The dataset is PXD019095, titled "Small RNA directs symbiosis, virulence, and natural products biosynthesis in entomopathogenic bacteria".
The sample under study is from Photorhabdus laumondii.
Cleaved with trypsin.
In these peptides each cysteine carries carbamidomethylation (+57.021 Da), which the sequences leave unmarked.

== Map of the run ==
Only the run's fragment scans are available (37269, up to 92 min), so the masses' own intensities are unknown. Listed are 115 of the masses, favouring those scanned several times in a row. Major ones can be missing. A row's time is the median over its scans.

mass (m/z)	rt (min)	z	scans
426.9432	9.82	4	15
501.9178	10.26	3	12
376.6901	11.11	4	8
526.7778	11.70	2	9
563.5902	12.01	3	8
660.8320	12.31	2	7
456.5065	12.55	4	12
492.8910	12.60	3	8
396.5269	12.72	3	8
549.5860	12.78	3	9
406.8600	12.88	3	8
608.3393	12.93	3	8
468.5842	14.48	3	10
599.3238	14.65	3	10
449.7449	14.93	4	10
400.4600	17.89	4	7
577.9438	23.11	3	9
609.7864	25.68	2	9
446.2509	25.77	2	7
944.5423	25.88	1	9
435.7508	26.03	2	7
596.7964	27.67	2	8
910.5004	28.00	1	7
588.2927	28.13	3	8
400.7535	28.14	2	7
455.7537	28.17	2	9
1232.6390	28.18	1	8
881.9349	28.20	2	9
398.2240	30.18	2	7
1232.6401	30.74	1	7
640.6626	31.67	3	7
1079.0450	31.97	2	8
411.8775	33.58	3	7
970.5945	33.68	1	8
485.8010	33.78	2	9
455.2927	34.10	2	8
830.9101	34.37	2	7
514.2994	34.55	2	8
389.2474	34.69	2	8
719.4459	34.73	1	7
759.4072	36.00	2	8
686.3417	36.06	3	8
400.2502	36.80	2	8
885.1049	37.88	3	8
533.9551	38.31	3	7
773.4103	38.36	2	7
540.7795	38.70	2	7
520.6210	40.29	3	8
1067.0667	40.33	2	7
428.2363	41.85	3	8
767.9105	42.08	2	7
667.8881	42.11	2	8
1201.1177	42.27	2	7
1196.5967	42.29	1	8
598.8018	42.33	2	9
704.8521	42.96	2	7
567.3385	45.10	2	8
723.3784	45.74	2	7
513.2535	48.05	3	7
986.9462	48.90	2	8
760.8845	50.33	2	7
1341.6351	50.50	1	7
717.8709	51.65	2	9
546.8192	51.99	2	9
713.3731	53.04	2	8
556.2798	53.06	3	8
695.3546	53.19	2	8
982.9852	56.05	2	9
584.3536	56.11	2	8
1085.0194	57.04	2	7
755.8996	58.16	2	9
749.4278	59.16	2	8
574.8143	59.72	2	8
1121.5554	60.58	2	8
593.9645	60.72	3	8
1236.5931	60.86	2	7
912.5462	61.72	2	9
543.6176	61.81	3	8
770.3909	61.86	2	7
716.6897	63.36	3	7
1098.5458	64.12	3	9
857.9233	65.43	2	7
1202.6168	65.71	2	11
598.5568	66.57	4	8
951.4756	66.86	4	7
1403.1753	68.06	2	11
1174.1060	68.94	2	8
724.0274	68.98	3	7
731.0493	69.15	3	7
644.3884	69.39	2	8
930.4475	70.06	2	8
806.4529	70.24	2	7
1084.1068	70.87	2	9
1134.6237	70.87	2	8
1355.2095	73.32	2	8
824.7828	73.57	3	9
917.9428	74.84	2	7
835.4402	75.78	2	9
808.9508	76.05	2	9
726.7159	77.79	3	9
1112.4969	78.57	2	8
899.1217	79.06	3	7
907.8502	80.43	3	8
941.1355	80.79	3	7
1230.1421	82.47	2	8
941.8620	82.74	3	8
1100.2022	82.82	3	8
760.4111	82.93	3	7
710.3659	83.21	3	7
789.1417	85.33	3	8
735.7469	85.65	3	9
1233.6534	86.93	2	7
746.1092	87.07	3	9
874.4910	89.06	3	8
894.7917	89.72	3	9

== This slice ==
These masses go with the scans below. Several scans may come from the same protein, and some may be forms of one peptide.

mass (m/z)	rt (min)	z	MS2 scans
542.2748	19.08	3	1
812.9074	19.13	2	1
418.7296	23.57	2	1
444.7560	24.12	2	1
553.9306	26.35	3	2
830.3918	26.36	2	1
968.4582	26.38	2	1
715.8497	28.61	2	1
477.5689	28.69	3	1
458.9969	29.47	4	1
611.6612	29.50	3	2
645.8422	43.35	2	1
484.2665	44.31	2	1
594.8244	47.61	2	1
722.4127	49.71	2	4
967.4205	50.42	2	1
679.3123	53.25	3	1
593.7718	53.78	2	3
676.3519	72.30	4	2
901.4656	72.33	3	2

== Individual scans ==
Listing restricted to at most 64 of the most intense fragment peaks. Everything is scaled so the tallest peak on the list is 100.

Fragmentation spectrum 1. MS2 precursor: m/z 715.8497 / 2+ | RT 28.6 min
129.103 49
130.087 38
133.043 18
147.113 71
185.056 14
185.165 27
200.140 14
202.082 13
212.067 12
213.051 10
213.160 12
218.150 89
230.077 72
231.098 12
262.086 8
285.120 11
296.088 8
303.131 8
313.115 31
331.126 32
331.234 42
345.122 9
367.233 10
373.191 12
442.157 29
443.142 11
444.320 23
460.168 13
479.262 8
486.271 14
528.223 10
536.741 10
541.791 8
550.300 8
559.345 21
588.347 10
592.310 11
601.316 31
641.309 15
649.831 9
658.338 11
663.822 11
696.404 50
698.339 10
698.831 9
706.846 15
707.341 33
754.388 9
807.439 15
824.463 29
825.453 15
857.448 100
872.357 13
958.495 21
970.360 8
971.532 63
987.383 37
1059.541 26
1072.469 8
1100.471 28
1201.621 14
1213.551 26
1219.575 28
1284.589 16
Peaks accounted for:
y1: 147.113
y2: 218.150
y3: 331.234
y4: 444.320
y5: 559.345
y6: 696.404
y7: 824.463
y8: 971.532
y8^2: 486.271
y10: 1201.621
y10^2: 601.316
y11^2: 658.338
b2: 230.077
b3: 331.126
b4: 460.168
b7: 872.357
b8: 987.383
b9: 1100.471
b10: 1213.551
b11: 1284.589
y1-H2O: 129.103
y1-NH3: 130.087
y2-H2O: 200.140
y7-NH3: 807.439
y9-H2O^2: 541.791
y10-H2O^2: 592.310
b2-H2O: 212.067
b2-NH3: 213.051
b3-H2O: 313.115
b4-H2O: 442.157
b4-NH3: 443.142
b8-NH3: 970.360
a2: 202.082
a3: 303.131
a9: 1072.469
precursor-H2O^2: 706.846
precursor-NH3^2: 707.341
internal-TE: 231.098
internal-HDIL: 479.262
internal-FQHD: 528.223
y7 isotope: 825.453
Best match: DNTEFQHDILAK
Match confidence: confident
From: DNA gyrase subunit B (gyrB, A0A6L9JNQ7)
Probably co-isolated: VICTTPGDLNSVR (2+, m/z 716.37): b2 213.160, b3 373.191, y5 588.347, y8 857.448, y9 958.495, y10 1059.541, y11 1219.575

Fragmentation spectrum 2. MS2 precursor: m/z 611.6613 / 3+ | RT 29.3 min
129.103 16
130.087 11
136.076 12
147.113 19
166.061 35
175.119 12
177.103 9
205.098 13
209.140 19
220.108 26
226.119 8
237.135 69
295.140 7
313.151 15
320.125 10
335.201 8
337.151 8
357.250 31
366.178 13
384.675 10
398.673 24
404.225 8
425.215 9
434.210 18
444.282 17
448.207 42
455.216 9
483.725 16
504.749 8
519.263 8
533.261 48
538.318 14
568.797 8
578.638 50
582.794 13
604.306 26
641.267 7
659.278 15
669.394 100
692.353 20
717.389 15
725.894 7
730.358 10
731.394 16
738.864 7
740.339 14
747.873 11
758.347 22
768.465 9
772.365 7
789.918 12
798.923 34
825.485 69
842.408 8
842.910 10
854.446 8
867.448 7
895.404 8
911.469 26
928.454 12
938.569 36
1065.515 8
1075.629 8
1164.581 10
Peaks accounted for:
y1: 147.113
y3: 357.250
y4: 444.282
y6: 669.394
y6^2: 335.201
y7: 768.465
y8: 825.485
y9: 938.569
y10: 1075.629
y10^2: 538.318
y14^2: 798.923
y15^2: 867.448
y15^3: 578.638
b2: 237.135
b3: 366.178
b6: 758.347
b7: 895.404
b7^2: 448.207
b8^2: 504.749
b9: 1065.515
b9^2: 533.261
b10: 1164.581
b10^2: 582.794
b13^2: 738.864
y1-H2O: 129.103
y1-NH3: 130.087
y13-NH3^2: 725.894
y14-H2O^2: 789.918
b6-H2O: 740.339
b13-NH3^2: 730.358
a2: 209.140
internal-PQ: 226.119
internal-PQS-H2O: 295.140
internal-PQS: 313.151
Imm-Y: 136.076
Best match: VHEQTYHLGVPQSPLK
Match confidence: confident
From: DNA gyrase subunit B (gyrB, A0A6L9JNQ7)

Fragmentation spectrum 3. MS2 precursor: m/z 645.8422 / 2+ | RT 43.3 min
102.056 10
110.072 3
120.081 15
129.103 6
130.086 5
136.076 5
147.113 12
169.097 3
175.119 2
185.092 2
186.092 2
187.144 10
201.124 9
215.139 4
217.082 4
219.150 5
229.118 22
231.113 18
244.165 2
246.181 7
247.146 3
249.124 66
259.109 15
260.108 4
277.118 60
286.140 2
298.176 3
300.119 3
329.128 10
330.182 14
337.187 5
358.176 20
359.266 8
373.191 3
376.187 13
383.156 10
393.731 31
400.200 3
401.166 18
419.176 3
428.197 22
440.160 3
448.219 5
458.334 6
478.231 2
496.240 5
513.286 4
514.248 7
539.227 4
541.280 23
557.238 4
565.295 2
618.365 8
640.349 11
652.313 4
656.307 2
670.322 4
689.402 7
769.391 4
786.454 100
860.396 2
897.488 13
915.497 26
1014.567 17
Peaks accounted for:
y1: 147.113
y2: 246.181
y3: 359.266
y4: 458.334
y5: 618.365
y6: 689.402
y7: 786.454
y7^2: 393.731
y8: 915.497
y9: 1014.567
b2: 277.118
b3: 376.187
y1-H2O: 129.103
y1-NH3: 130.086
y8-H2O: 897.488
b2-H2O: 259.109
b3-H2O: 358.176
a1: 102.056
a2: 249.124
internal-PA: 169.097
internal-VE-CO: 201.124
internal-FV-CO: 219.150
internal-VE: 229.118
internal-FV: 247.146
internal-CV: 260.108
internal-PAC: 329.128
internal-CVI: 373.191
internal-PACV: 428.197
internal-PACVI: 541.280
internal-PACVIV: 640.349
Imm-F: 120.081
Best match: EFVEPACVIVK
Match confidence: confident
From: Bifunctional purine biosynthesis protein PurH (purH, Q7N954)

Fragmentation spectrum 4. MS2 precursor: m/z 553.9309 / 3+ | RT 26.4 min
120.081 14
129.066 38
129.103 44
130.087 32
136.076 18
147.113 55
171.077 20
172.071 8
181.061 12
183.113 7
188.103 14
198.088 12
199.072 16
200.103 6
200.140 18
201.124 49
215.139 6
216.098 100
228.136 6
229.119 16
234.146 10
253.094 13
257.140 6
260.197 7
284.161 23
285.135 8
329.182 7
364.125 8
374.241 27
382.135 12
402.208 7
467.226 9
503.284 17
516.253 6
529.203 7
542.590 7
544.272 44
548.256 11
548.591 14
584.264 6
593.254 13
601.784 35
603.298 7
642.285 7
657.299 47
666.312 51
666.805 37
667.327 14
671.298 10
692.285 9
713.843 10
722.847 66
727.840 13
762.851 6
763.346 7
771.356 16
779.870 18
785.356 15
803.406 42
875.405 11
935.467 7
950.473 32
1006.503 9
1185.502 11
Peaks accounted for:
y1: 147.113
y2: 260.197
y4: 374.241
y5: 503.284
y7: 803.406
y7^2: 402.208
y8: 950.473
y9^2: 544.272
y10^2: 601.784
y11^2: 666.312
y12^2: 722.847
y13^2: 779.870
b2: 216.098
b3: 329.182
y1-H2O: 129.103
y1-NH3: 130.087
y8-NH3^2: 467.226
y11-H2O^2: 657.299
y12-H2O^2: 713.843
y13-NH3^2: 771.356
b2-H2O: 198.088
b2-NH3: 199.072
a2: 188.103
precursor-NH3^3: 548.256
internal-NI-CO: 200.140
internal-NI: 228.136
internal-DH: 253.094
internal-HF-CO: 257.140
internal-HF: 285.135
internal-EDH-H2O: 364.125
internal-EDH: 382.135
internal-EDHF: 529.203
Imm-F: 120.081
Imm-Y: 136.076
precursor-NH3^3 isotope: 548.591
y11^2 isotope: 666.805
Best match: TNIEDHFHYEGGIK
Match confidence: confident
From: DNA gyrase subunit B (gyrB, A0A6L9JNQ7)

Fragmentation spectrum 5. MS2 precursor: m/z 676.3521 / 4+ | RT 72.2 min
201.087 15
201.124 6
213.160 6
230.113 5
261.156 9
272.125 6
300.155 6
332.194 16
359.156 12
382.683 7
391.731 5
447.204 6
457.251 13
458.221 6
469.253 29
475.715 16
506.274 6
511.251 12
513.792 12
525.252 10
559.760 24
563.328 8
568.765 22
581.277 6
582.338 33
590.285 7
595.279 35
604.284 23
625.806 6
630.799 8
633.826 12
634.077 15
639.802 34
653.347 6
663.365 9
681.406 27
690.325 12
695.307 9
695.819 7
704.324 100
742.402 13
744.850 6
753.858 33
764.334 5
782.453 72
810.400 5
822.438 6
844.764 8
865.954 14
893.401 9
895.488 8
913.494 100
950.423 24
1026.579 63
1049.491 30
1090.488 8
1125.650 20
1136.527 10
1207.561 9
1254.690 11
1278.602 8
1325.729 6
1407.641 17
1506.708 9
Peaks accounted for:
y3: 261.156
y4: 332.194
y5: 469.253
y6: 582.338
y7: 681.406
y8: 782.453
y8^2: 391.731
y9: 913.494
y9^2: 457.251
y10: 1026.579
y10^2: 513.792
y11: 1125.650
y11^2: 563.328
y12: 1254.690
y13: 1325.729
y13^2: 663.365
y15^2: 742.402
y25^3: 844.764
y25^4: 633.826
y9-H2O: 895.488
internal-AE: 201.087
internal-TV: 201.124
internal-VI: 213.160
internal-SAA: 230.113
internal-AAE: 272.125
internal-AEV: 300.155
internal-SAAE: 359.156
internal-PTGIH: 506.274
y25^4 isotope: 634.077
Best match: GIPTGIHEEEGVSAAEVIMTVLHAGGK
Match confidence: confident
From: DNA gyrase subunit B (gyrB, A0A6L9JNQ7)

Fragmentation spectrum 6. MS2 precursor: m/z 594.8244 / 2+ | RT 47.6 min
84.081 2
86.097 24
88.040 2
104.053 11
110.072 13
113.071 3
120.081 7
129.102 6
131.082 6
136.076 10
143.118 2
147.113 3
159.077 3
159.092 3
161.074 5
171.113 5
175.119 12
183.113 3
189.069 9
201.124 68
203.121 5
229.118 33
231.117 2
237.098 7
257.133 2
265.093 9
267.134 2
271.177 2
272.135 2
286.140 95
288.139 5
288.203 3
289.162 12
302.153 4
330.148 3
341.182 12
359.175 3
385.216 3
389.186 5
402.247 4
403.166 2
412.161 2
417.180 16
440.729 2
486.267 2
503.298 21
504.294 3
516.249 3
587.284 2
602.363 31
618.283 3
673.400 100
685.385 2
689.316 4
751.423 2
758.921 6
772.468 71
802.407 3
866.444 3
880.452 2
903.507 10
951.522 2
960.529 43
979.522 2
Peaks accounted for:
y1: 175.119
y2: 288.203
y3: 402.247
y4: 503.298
y5: 602.363
y6: 673.400
y7: 772.468
y8: 903.507
y9: 960.529
b2: 229.118
b3: 286.140
b4: 417.180
b5: 516.249
b6: 587.284
y2-NH3: 271.177
y3-NH3: 385.216
y4-NH3: 486.267
a1: 88.040
a2: 201.124
a4: 389.186
internal-LG-CO: 143.118
internal-GM-CO: 161.074
internal-LG: 171.113
internal-GM: 189.069
internal-MV-CO: 203.121
internal-MV: 231.117
internal-GMV: 288.139
internal-LGM: 302.153
internal-GMVA: 359.175
Imm-L/I: 86.097
Imm-M: 104.053
y4 isotope: 504.294
Best match: DLGMVAVTNLR
Match confidence: confident
From: Bifunctional purine biosynthesis protein PurH (purH, Q7N954)

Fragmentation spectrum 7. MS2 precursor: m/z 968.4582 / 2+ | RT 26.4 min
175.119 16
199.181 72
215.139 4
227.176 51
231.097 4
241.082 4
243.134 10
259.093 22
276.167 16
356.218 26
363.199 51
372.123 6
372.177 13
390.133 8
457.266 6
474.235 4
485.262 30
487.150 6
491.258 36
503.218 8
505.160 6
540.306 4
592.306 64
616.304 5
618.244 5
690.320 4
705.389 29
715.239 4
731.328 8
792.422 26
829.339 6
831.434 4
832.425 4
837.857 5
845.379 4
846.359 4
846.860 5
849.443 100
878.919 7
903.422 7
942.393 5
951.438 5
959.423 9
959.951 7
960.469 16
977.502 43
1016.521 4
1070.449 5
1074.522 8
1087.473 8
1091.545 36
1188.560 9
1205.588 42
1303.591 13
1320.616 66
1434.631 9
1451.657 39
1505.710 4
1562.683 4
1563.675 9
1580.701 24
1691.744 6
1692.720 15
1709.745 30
Peaks accounted for:
y1: 175.119
y2: 276.167
y3: 363.199
y4: 491.258
y5: 592.306
y6: 705.389
y7: 792.422
y8: 849.443
y9: 977.502
y10: 1091.545
y11: 1205.588
y12: 1320.616
y13: 1451.657
y14: 1580.701
y15: 1709.745
b2: 227.176
b3: 356.218
b4: 485.262
b5: 616.304
b6: 731.328
b7: 845.379
b8: 959.423
b9: 1087.473
y4-NH3: 474.235
y8-H2O: 831.434
y9-NH3: 960.469
y10-NH3: 1074.522
y11-NH3: 1188.560
y12-NH3: 1303.591
y13-NH3: 1434.631
y14-H2O: 1562.683
y14-NH3: 1563.675
y15-H2O: 1691.744
y15-NH3: 1692.720
y15-NH3^2: 846.860
b8-NH3: 942.393
b9-NH3: 1070.449
a2: 199.181
a4: 457.266
precursor-NH3^2: 959.951
internal-LT: 215.139
internal-EE-CO: 231.097
internal-EE-H2O: 241.082
internal-IE: 243.134
internal-EE: 259.093
internal-EEM-H2O: 372.123
internal-IEE: 372.177
internal-EEM: 390.133
internal-IEEM: 503.218
internal-EEMD: 505.160
y8-H2O isotope: 832.425
Best match: IIEEMDNNQGSLTQSTR
Match confidence: confident
From: Bifunctional purine biosynthesis protein PurH (purH, Q7N954)

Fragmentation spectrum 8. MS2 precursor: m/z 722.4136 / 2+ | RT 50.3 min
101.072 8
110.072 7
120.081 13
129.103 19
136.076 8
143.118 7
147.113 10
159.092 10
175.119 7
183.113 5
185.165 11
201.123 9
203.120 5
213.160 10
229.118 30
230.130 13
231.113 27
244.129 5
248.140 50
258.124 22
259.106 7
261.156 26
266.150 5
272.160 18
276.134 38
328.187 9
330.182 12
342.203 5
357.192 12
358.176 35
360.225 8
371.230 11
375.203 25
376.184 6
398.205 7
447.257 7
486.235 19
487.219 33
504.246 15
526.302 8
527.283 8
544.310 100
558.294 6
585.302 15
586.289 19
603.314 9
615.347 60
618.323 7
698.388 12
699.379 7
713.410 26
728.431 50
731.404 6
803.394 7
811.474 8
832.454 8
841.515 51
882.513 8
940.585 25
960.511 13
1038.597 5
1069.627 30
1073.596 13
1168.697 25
Peaks accounted for:
y1: 147.113
y2: 261.156
y3: 360.225
y4: 447.257
y5: 544.310
y6: 615.347
y7: 728.431
y8: 841.515
y9: 940.585
y10: 1069.627
y11: 1168.697
b2: 276.134
b3: 375.203
b4: 504.246
b5: 603.314
y1-H2O: 129.103
y2-NH3: 244.129
y5-H2O: 526.302
y5-NH3: 527.283
b2-H2O: 258.124
b2-NH3: 259.106
b3-H2O: 357.192
b3-NH3: 358.176
b4-H2O: 486.235
b4-NH3: 487.219
b5-H2O: 585.302
b5-NH3: 586.289
b6-H2O: 698.388
b7-H2O: 811.474
b8-H2O: 882.513
a1: 101.072
a2: 248.140
precursor-H2O^2: 713.410
internal-VI-CO: 185.165
internal-VE-CO: 201.123
internal-VI: 213.160
internal-VE: 229.118
internal-VEV: 328.187
internal-EVI: 342.203
internal-FVE: 376.184
internal-PSVN: 398.205
Imm-F: 120.081
Best match: QFVEVIIAPSVNK
Match confidence: confident
From: Bifunctional purine biosynthesis protein PurH (purH, Q7N954)
Probably co-isolated: SALVIQTLASGEVR (2+, m/z 722.41): y1 175.119, b3 272.160, b4 371.230, y6 618.323, y7 731.404, y8 832.454, y9 960.511, y10 1073.596

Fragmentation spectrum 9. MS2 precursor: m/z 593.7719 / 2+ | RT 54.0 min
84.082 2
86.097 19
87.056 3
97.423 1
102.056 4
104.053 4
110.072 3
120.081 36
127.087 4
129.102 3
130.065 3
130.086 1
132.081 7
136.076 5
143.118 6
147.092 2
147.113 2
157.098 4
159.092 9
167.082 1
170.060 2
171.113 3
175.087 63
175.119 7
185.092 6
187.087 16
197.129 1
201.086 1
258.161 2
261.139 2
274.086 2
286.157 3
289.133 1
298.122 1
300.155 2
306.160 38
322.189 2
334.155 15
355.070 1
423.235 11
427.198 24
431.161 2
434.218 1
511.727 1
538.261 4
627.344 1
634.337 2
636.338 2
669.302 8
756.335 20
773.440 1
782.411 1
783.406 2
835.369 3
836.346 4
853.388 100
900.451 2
Peaks accounted for:
y1: 175.119
y2: 322.189
y3: 423.235
y4: 538.261
y5: 669.302
y6: 756.335
y7: 853.388
y7^2: 427.198
b2: 334.155
y7-H2O: 835.369
y8-NH3^2: 511.727
a2: 306.160
internal-PS-CO: 157.098
internal-PS-H2O: 167.082
internal-PS: 185.092
internal-PSMD: 431.161
Imm-M: 104.053
Imm-F: 120.081
Imm-W: 159.092
Best match: FWPSMDTFR
Match confidence: confident
From: DNA gyrase subunit B (gyrB, A0A6L9JNQ7)

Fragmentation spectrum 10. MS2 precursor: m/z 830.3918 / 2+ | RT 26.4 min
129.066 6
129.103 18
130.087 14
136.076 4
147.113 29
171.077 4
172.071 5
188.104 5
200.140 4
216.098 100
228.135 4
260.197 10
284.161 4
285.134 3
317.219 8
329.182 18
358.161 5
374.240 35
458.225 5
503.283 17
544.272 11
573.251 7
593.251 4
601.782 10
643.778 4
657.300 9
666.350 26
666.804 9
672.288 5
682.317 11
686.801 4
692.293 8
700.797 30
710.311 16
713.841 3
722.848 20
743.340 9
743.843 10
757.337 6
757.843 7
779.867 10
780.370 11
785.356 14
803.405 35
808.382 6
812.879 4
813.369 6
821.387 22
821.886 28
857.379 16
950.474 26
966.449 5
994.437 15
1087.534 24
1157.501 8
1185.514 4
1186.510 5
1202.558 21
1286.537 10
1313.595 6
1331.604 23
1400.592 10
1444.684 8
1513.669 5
Same neutral mass as scan 4, in a different charge state and at about the same time. Shared peaks include scan 4's y4, y5, y7, y8, y9^2, y10^2, y12^2 and y13^2.
Peaks accounted for:
y1: 147.113
y2: 260.197
y3: 317.219
y4: 374.240
y5: 503.283
y6: 666.350
y7: 803.405
y8: 950.474
y9: 1087.534
y9^2: 544.272
y10: 1202.558
y10^2: 601.782
y11: 1331.604
y12: 1444.684
y12^2: 722.848
y13^2: 779.867
b2: 216.098
b3: 329.182
b4: 458.225
b5: 573.251
b6: 710.311
b7: 857.379
b8: 994.437
b9: 1157.501
b10: 1286.537
b10^2: 643.778
b11^2: 672.288
b12: 1400.592
b12^2: 700.797
b13: 1513.669
b13^2: 757.337
y1-H2O: 129.103
y1-NH3: 130.087
y11-H2O: 1313.595
y11-H2O^2: 657.300
y12-H2O^2: 713.841
a2: 188.104
a6: 682.317
a8: 966.449
precursor-H2O^2: 821.387
precursor-NH3^2: 821.886
internal-NI-CO: 200.140
internal-NI: 228.135
internal-HF: 285.134
internal-IED: 358.161
Imm-Y: 136.076
b13^2 isotope: 757.843
y13^2 isotope: 780.370
Best match: TNIEDHFHYEGGIK
Match confidence: confident
From: DNA gyrase subunit B (gyrB, A0A6L9JNQ7)

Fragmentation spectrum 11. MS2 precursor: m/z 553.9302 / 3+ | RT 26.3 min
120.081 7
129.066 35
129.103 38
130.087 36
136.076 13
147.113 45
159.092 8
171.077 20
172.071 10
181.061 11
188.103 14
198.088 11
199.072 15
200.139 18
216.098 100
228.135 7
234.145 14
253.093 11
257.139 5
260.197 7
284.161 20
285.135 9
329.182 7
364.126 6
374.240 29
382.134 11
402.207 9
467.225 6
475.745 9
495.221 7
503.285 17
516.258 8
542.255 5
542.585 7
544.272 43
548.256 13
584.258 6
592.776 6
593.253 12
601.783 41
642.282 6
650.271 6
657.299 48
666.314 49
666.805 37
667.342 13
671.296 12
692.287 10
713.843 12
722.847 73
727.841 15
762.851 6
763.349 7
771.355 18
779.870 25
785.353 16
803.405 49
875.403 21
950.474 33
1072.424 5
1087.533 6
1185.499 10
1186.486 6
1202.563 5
The same neutral mass as scan 10, at another charge and at about the same time. Shared peaks include that scan's y7, y8, y9, y9^2, y10, y10^2, y12^2 and y13^2.
Peaks accounted for:
y1: 147.113
y2: 260.197
y4: 374.240
y5: 503.285
y7: 803.405
y7^2: 402.207
y8: 950.474
y8^2: 475.745
y9: 1087.533
y9^2: 544.272
y10: 1202.563
y10^2: 601.783
y12^2: 722.847
y13^2: 779.870
b2: 216.098
b3: 329.182
y1-H2O: 129.103
y1-NH3: 130.087
y8-NH3^2: 467.225
y10-H2O^2: 592.776
y11-H2O^2: 657.299
y12-H2O^2: 713.843
y13-NH3^2: 771.355
b2-H2O: 198.088
b2-NH3: 199.072
a2: 188.103
precursor-NH3^3: 548.256
internal-NI-CO: 200.139
internal-NI: 228.135
internal-DH: 253.093
internal-HF-CO: 257.139
internal-HF: 285.135
internal-EDH-H2O: 364.126
internal-EDH: 382.134
internal-IEDH: 495.221
Imm-F: 120.081
Imm-Y: 136.076
Best match: TNIEDHFHYEGGIK
Match confidence: confident
From: DNA gyrase subunit B (gyrB, A0A6L9JNQ7)

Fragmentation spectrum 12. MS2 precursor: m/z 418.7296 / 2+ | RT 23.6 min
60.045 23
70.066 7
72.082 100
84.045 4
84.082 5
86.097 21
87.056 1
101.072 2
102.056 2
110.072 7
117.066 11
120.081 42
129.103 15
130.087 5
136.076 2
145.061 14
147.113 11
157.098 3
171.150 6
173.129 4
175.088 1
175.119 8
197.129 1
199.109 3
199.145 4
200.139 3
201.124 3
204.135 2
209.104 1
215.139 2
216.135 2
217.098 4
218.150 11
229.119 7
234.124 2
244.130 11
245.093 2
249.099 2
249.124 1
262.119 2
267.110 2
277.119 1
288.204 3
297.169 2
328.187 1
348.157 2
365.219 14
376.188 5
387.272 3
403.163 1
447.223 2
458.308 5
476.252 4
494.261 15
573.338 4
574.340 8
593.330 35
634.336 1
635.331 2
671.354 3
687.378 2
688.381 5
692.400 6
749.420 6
Peaks accounted for:
y1: 147.113
y2: 218.150
y3: 365.219
y4: 494.261
y5: 593.330
y5^2: 297.169
y6: 692.400
y7: 749.420
b2: 145.061
b3: 244.130
y1-H2O: 129.103
y1-NH3: 130.087
y2-H2O: 200.139
y2-NH3: 201.124
y4-H2O: 476.252
a1: 60.045
a2: 117.066
a3: 216.135
internal-GV: 157.098
internal-VV-CO: 171.150
internal-VV: 199.145
internal-VE: 229.119
internal-EF-CO: 249.124
internal-EF: 277.119
internal-VVE: 328.187
internal-EFA: 348.157
internal-VEF: 376.188
internal-VEFA: 447.223
Imm-V: 72.082
Imm-E-H2O: 84.045
Imm-K-NH3: 84.082
Imm-E: 102.056
Imm-F: 120.081
Best match: SGVVEFAK
Match confidence: confident
From: Bifunctional purine biosynthesis protein PurH (purH, Q7N954)
Probably co-isolated: FNDAVIR (2+, m/z 417.73): y1 175.119, b2 262.119, y2 288.204, y3 387.272, y4 458.308, y5 573.338, y6 687.378

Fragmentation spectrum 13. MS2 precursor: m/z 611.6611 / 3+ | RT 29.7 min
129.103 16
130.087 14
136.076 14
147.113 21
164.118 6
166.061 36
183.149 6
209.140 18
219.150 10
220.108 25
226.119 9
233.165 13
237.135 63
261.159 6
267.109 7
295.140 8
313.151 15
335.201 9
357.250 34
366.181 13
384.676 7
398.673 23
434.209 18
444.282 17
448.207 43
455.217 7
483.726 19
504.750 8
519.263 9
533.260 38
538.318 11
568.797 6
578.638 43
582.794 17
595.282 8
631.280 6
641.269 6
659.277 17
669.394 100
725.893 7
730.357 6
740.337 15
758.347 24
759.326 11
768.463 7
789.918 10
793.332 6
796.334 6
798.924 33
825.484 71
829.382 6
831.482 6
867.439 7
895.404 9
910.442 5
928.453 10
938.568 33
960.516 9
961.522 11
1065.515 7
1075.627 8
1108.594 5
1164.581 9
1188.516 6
The same precursor as scan 2 and at about the same time. Shared peaks include scan 2's y6^2, y7, y8, y9, y10, y10^2, y14^2 and y15^3.
Peaks accounted for:
y1: 147.113
y3: 357.250
y4: 444.282
y6: 669.394
y6^2: 335.201
y7: 768.463
y8: 825.484
y9: 938.568
y10: 1075.627
y10^2: 538.318
y14^2: 798.924
y15^3: 578.638
b2: 237.135
b3: 366.181
b5: 595.282
b6: 758.347
b7: 895.404
b7^2: 448.207
b8^2: 504.750
b9: 1065.515
b9^2: 533.260
b10: 1164.581
b10^2: 582.794
y1-H2O: 129.103
y1-NH3: 130.087
y13-NH3^2: 725.893
y14-H2O^2: 789.918
b6-H2O: 740.337
b13-NH3^2: 730.357
a2: 209.140
internal-PQ: 226.119
internal-HE: 267.109
internal-PQS-H2O: 295.140
internal-PQS: 313.151
Imm-Y: 136.076
Best match: VHEQTYHLGVPQSPLK
Match confidence: confident
From: DNA gyrase subunit B (gyrB, A0A6L9JNQ7)

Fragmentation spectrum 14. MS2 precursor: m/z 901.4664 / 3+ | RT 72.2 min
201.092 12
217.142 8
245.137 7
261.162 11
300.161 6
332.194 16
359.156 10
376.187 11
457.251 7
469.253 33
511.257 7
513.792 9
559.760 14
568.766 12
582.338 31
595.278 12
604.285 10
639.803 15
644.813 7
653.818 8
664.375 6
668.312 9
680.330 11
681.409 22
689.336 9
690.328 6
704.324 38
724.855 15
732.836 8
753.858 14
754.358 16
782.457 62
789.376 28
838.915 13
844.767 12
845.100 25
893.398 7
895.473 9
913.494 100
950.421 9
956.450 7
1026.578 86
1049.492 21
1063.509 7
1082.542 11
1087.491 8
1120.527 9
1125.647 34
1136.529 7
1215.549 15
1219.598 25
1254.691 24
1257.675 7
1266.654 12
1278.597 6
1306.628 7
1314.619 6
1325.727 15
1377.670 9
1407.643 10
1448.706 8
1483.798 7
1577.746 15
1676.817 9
The same neutral mass as scan 5, at another charge and at about the same time. Recurring here: scan 5's y9, y9^2, y10, y10^2, y11, y12, y13 and y25^3.
Peaks accounted for:
y4: 332.194
y5: 469.253
y6: 582.338
y7: 681.409
y8: 782.457
y9: 913.494
y9^2: 457.251
y10: 1026.578
y10^2: 513.792
y11: 1125.647
y12: 1254.691
y13: 1325.727
y15: 1483.798
y21^2: 1082.542
y25^2: 1266.654
y25^3: 844.767
b10: 1063.509
b11: 1120.527
b12: 1219.598
b13: 1306.628
b13^2: 653.818
b14: 1377.670
b14^2: 689.336
b15: 1448.706
b15^2: 724.855
b16: 1577.746
b16^2: 789.376
b17: 1676.817
b17^2: 838.915
y7-NH3: 664.375
b13-H2O^2: 644.813
b14-H2O^2: 680.330
internal-AE: 201.092
internal-IM-CO: 217.142
internal-IM: 245.137
internal-AEV: 300.161
internal-SAAE: 359.156
y25^3 isotope: 845.100
Best match: GIPTGIHEEEGVSAAEVIMTVLHAGGK
Match confidence: confident
From: DNA gyrase subunit B (gyrB, A0A6L9JNQ7)
Probably co-isolated: IFDLVQMTTGIDMYR (2+, m/z 901.95): b2 261.162, b3 376.187, y6 754.358, y8 956.450, y9 1087.491, y10 1215.549, y11 1314.619

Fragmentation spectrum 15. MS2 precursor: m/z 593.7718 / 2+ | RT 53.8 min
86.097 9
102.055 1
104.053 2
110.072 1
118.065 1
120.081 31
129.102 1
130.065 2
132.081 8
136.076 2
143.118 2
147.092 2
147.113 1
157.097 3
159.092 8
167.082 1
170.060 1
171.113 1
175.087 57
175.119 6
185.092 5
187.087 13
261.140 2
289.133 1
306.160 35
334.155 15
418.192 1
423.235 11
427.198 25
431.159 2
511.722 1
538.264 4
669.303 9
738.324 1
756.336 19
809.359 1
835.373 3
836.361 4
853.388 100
The same precursor as scan 9 and at about the same time. Shared peaks include that scan's b2, y1, y3, y4, y5, y6, y7 and y7^2.
Peaks accounted for:
y1: 175.119
y3: 423.235
y4: 538.264
y5: 669.303
y6: 756.336
y7: 853.388
y7^2: 427.198
b2: 334.155
y6-H2O: 738.324
y7-H2O: 835.373
y7-NH3: 836.361
y7-H2O^2: 418.192
y8-NH3^2: 511.722
a2: 306.160
internal-PS-CO: 157.097
internal-PS-H2O: 167.082
internal-PS: 185.092
internal-PSMD: 431.159
Imm-M: 104.053
Imm-F: 120.081
Imm-W: 159.092
Best match: FWPSMDTFR
Match confidence: confident
From: DNA gyrase subunit B (gyrB, A0A6L9JNQ7)

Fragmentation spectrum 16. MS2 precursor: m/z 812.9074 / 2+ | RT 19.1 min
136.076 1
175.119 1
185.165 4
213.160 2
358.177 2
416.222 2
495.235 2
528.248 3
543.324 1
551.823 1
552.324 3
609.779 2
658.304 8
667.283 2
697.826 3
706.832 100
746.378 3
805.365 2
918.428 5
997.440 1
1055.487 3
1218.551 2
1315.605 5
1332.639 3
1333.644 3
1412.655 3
Peaks accounted for:
y1: 175.119
y4: 416.222
y7: 746.378
y9: 918.428
y10: 1055.487
y10^2: 528.248
y11: 1218.551
y11^2: 609.779
y12: 1315.605
y12^2: 658.304
y13: 1412.655
y13^2: 706.832
b2: 213.160
y13-H2O^2: 697.826
b5-H2O: 552.324
a2: 185.165
internal-PPY: 358.177
internal-PPYH: 495.235
internal-PPYHGD: 667.283
Imm-Y: 136.076
Best match: LVPPYHGDTTQPSGR
Match confidence: confident
From: Bifunctional purine biosynthesis protein PurH (purH, Q7N954)

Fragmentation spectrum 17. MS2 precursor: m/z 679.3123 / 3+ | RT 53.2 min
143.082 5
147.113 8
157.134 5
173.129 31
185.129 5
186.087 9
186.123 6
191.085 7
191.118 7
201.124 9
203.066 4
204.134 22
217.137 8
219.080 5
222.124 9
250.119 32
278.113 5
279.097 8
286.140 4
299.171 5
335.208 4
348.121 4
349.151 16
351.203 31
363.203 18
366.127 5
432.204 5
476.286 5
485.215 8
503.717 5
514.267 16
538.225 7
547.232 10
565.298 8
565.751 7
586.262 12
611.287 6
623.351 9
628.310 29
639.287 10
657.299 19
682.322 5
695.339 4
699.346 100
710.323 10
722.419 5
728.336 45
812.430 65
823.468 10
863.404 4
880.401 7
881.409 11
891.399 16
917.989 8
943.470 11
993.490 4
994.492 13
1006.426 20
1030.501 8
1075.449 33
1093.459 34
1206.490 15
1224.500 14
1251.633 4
Peaks accounted for:
y1: 147.113
y2: 204.134
y3: 351.203
y4: 514.267
y5: 628.310
y6: 699.346
y7: 812.430
y8: 943.470
y9: 1030.501
b4: 485.215
b5: 586.262
b6: 657.299
b7: 728.336
b8: 891.399
b9: 1006.426
b9^2: 503.717
b10: 1093.459
b10^2: 547.232
b11: 1224.500
y2-H2O: 186.123
y5-NH3: 611.287
y6-NH3: 682.322
b6-H2O: 639.287
b7-H2O: 710.323
b10-H2O: 1075.449
b10-H2O^2: 538.225
b11-H2O: 1206.490
a2: 191.118
a8: 863.404
internal-AA: 143.082
internal-IA-CO: 157.134
internal-IA: 185.129
internal-AN: 186.087
internal-SM-CO: 191.085
internal-DS: 203.066
internal-SM: 219.080
internal-NY-CO: 250.119
internal-NY: 278.113
internal-YD: 279.097
internal-IAN: 299.171
internal-YDS-H2O: 348.121
internal-ANY: 349.151
internal-YDS: 366.127
Best match: AFEHTAAYDSMIANYFGK
Match confidence: confident
From: Bifunctional purine biosynthesis protein PurH (purH, Q7N954)

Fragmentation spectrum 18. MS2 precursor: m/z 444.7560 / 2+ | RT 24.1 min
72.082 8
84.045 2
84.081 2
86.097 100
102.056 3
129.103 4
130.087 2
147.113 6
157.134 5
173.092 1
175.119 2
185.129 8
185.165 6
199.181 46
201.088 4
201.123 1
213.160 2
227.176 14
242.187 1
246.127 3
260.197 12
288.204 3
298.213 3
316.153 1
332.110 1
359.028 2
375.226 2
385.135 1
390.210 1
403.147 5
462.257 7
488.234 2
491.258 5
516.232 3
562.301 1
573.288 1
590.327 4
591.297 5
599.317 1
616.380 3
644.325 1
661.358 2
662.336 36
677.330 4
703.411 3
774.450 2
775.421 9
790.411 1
Peaks accounted for:
y1: 147.113
y2: 260.197
y3: 375.226
y4: 462.257
y5: 591.297
y6: 662.336
y7: 775.421
b2: 227.176
b3: 298.213
y1-H2O: 129.103
y1-NH3: 130.087
y2-H2O: 242.187
y5-H2O: 573.288
y6-H2O: 644.325
a2: 199.181
internal-AE-CO: 173.092
internal-AE: 201.088
internal-SDL: 316.153
internal-ESD: 332.110
internal-AESD: 403.147
Imm-E-H2O: 84.045
Imm-K-NH3: 84.081
Imm-L/I: 86.097
Imm-E: 102.056
Best match: LLAESDLK
Match confidence: confident
From: Bifunctional purine biosynthesis protein PurH (purH, Q7N954)
Probably co-isolated: IALVTGASR (2+, m/z 444.27): y1 175.119, b2 185.129, y4 390.210, y5 491.258, y6 590.327, y7 703.411, y8 774.450

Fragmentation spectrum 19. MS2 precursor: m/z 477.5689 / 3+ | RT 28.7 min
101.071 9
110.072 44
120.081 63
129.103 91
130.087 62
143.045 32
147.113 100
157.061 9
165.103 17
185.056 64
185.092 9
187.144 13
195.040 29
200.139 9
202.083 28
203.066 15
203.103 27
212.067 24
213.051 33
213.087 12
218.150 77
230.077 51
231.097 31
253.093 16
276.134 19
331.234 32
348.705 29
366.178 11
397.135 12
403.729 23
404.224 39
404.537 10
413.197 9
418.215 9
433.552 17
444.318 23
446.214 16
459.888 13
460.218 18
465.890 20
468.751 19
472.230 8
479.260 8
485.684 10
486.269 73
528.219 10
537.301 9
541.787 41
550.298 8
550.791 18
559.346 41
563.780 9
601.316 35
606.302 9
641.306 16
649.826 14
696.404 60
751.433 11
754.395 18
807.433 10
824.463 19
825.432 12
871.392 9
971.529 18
The same neutral mass as scan 1, at another charge and at about the same time. The peaks in common include scan 1's y3, y4, y5, y6, y7, y8, y8^2 and y10^2.
Peaks accounted for:
y1: 147.113
y2: 218.150
y3: 331.234
y4: 444.318
y5: 559.346
y6: 696.404
y6^2: 348.705
y7: 824.463
y8: 971.529
y8^2: 486.269
y9^2: 550.791
y10^2: 601.316
b2: 230.077
y1-H2O: 129.103
y1-NH3: 130.087
y2-H2O: 200.139
y7-NH3: 807.433
y7-H2O^2: 403.729
y7-NH3^2: 404.224
y9-H2O^2: 541.787
y11-NH3^2: 649.826
b2-H2O: 212.067
b2-NH3: 213.051
b8-NH3^2: 485.684
a2: 202.083
internal-TE-CO: 203.103
internal-TE-H2O: 213.087
internal-TE: 231.097
internal-HD: 253.093
internal-FQ: 276.134
internal-HDI: 366.178
internal-FQH: 413.197
internal-HDIL: 479.260
internal-FQHD: 528.219
Imm-Q: 101.071
Imm-H: 110.072
Imm-F: 120.081
Best match: DNTEFQHDILAK
Match confidence: confident
From: DNA gyrase subunit B (gyrB, A0A6L9JNQ7)

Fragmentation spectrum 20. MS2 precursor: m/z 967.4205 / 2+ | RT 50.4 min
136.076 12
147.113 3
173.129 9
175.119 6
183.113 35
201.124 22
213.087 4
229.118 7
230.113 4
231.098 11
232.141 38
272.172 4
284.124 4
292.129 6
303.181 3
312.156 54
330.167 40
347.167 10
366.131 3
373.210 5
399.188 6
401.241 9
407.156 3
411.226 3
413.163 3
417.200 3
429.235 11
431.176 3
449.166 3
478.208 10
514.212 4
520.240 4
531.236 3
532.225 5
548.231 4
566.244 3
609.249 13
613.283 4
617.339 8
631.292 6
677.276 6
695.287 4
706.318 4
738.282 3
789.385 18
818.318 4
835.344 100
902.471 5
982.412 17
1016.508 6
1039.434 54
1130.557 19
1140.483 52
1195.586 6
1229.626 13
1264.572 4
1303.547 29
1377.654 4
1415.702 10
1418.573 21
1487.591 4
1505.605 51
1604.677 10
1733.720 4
Peaks accounted for:
y1: 175.119
y2: 232.141
y3: 347.167
y4: 478.208
y5: 609.249
y7: 835.344
y8: 982.412
y9: 1039.434
y10: 1140.483
y11: 1303.547
y12: 1418.573
y13: 1505.605
y14: 1604.677
y15: 1733.720
b2: 201.124
b3: 330.167
b4: 429.235
b6: 631.292
y7-NH3: 818.318
y13-H2O: 1487.591
b2-H2O: 183.113
b3-H2O: 312.156
b4-H2O: 411.226
b6-H2O: 613.283
a2: 173.129
a4: 401.241
internal-TE-H2O: 213.087
internal-EV: 229.118
internal-TE: 231.098
internal-SDY: 366.131
internal-TEVS: 417.200
internal-EVSD: 431.176
Imm-Y: 136.076
Best match: VTEVSDYTGFPEMMDGR
Match confidence: confident
From: Bifunctional purine biosynthesis protein PurH (purH, Q7N954)

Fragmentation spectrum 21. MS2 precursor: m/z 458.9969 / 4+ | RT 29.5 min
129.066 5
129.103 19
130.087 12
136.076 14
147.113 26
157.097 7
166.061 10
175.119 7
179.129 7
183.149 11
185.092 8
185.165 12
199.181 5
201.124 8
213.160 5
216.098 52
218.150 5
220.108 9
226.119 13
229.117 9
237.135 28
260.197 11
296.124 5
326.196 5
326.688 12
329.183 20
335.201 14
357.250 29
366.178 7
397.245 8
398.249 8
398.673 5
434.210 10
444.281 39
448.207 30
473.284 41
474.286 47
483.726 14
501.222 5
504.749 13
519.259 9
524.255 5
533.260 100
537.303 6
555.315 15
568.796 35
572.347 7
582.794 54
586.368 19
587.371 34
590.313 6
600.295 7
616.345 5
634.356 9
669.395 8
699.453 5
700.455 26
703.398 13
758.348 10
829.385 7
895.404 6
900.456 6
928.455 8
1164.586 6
The same neutral mass as scan 13, at another charge and at about the same time. Shared peaks include that scan's b9^2, b10, b10^2, y1, y3, y4, y6 and y6^2.
Peaks accounted for:
y1: 147.113
y2: 260.197
y3: 357.250
y3^2: 179.129
y4: 444.281
y5: 572.347
y6: 669.395
y6^2: 335.201
b2: 237.135
b3: 366.178
b6: 758.348
b7: 895.404
b7^2: 448.207
b8^2: 504.749
b9^2: 533.260
b10: 1164.586
b10^2: 582.794
y1-H2O: 129.103
y1-NH3: 130.087
y5-NH3: 555.315
y6-H2O^2: 326.196
y6-NH3^2: 326.688
b9-H2O^2: 524.255
internal-GV: 157.097
internal-SP: 185.092
internal-PQ: 226.119
Imm-Y: 136.076
Best match: VHEQTYHLGVPQSPLK
Match confidence: confident
From: DNA gyrase subunit B (gyrB, A0A6L9JNQ7)
Probably co-isolated: TNLIGAVAR (2+, m/z 457.77): y1 175.119, b2 216.098, b3 329.183, y5 473.284, y6 586.368, y7 699.453

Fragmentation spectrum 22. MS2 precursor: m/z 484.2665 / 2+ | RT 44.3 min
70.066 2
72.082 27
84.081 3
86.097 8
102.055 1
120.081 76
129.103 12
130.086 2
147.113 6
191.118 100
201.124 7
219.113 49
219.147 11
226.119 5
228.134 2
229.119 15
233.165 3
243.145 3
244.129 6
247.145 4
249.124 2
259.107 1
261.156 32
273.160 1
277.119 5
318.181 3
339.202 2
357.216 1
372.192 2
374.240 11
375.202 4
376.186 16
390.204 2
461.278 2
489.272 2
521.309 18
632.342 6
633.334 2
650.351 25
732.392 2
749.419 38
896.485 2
Peaks accounted for:
y1: 147.113
y2: 261.156
y3: 374.240
y4: 521.309
y5: 650.351
y6: 749.419
y7: 896.485
b2: 219.113
b3: 318.181
y1-H2O: 129.103
y1-NH3: 130.086
y2-H2O: 243.145
y2-NH3: 244.129
y3-NH3: 357.216
y5-H2O: 632.342
y6-NH3: 732.392
a2: 191.118
internal-VE-CO: 201.124
internal-FV-CO: 219.147
internal-LN: 228.134
internal-VE: 229.119
internal-FV: 247.145
internal-EF-CO: 249.124
internal-EF-H2O: 259.107
internal-EF: 277.119
internal-EFL-H2O: 372.192
internal-FLN: 375.202
internal-FVE: 376.186
internal-EFL: 390.204
internal-VEFL: 489.272
Imm-V: 72.082
Imm-K-NH3: 84.081
Imm-L/I: 86.097
Imm-E: 102.055
Imm-F: 120.081
Best match: AFVEFLNK
Match confidence: confident
From: DNA gyrase subunit B (gyrB, A0A6L9JNQ7)

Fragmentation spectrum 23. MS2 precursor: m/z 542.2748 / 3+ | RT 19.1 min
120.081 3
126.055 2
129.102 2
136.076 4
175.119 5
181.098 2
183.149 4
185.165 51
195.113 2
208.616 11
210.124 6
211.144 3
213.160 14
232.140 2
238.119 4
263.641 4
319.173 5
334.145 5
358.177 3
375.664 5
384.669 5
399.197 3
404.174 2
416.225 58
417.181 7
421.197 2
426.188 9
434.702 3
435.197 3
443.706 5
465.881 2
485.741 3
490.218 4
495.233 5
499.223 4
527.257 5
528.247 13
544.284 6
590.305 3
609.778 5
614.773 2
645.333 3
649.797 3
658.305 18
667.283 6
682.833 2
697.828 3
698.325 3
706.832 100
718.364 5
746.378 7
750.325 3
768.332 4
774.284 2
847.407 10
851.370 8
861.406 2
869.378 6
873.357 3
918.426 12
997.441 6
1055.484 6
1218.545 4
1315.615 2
The same neutral mass as scan 16, in a different charge state and at about the same time. Shared peaks include that scan's y7, y9, y10, y10^2, y11, y11^2, y12^2 and y13^2.
Peaks accounted for:
y1: 175.119
y2: 232.140
y3: 319.173
y4: 416.225
y4^2: 208.616
y5: 544.284
y6: 645.333
y7: 746.378
y8: 861.406
y9: 918.426
y10: 1055.484
y10^2: 528.247
y11: 1218.545
y11^2: 609.778
y12^2: 658.305
y13^2: 706.832
b2: 213.160
y4-NH3: 399.197
y5-NH3: 527.257
y5-H2O^2: 263.641
y12-NH3^2: 649.797
y13-H2O^2: 697.828
a2: 185.165
internal-PP: 195.113
internal-PPY: 358.177
internal-PPYH: 495.233
internal-PPYHGD: 667.283
Imm-Y: 136.076
y13-H2O^2 isotope: 698.325
Best match: LVPPYHGDTTQPSGR
Match confidence: confident
From: Bifunctional purine biosynthesis protein PurH (purH, Q7N954)

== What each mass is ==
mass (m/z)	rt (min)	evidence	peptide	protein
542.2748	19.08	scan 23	LVPPYHGDTTQPSGR	purH
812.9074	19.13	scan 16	LVPPYHGDTTQPSGR	purH
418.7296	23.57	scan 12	SGVVEFAK	purH
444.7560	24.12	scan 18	LLAESDLK	purH
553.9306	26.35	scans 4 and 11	TNIEDHFHYEGGIK	gyrB
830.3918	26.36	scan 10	TNIEDHFHYEGGIK	gyrB
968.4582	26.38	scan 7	IIEEMDNNQGSLTQSTR	purH
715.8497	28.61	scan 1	DNTEFQHDILAK	gyrB
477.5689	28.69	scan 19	DNTEFQHDILAK	gyrB
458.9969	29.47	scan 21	VHEQTYHLGVPQSPLK	gyrB
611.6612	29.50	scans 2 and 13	VHEQTYHLGVPQSPLK	gyrB
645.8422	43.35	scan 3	EFVEPACVIVK	purH
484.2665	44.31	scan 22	AFVEFLNK	gyrB
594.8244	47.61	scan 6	DLGMVAVTNLR	purH
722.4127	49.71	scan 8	QFVEVIIAPSVNK	purH
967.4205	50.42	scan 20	VTEVSDYTGFPEMMDGR	purH
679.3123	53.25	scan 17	AFEHTAAYDSMIANYFGK	purH
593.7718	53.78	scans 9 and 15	FWPSMDTFR	gyrB
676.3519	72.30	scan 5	GIPTGIHEEEGVSAAEVIMTVLHAGGK	gyrB
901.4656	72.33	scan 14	GIPTGIHEEEGVSAAEVIMTVLHAGGK	gyrB

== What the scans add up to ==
- Scans 1, 2, 4, 5, 9, 10, 11, 13, 14, 15, 19, 21 and 22: 6 peptides of DNA gyrase subunit B (gyrB, A0A6L9JNQ7). These scans cover residues 77-103, 140-155, 169-189 and 210-231 of its 804 residues.
- Scans 3, 6, 7, 8, 12, 16, 17, 18, 20 and 23: 9 peptides of Bifunctional purine biosynthesis protein PurH (purH, Q7N954). These scans cover residues 18-25, 43-67, 156-172, 179-211, 277-287, 338-350 and 392-402 of its 529 residues.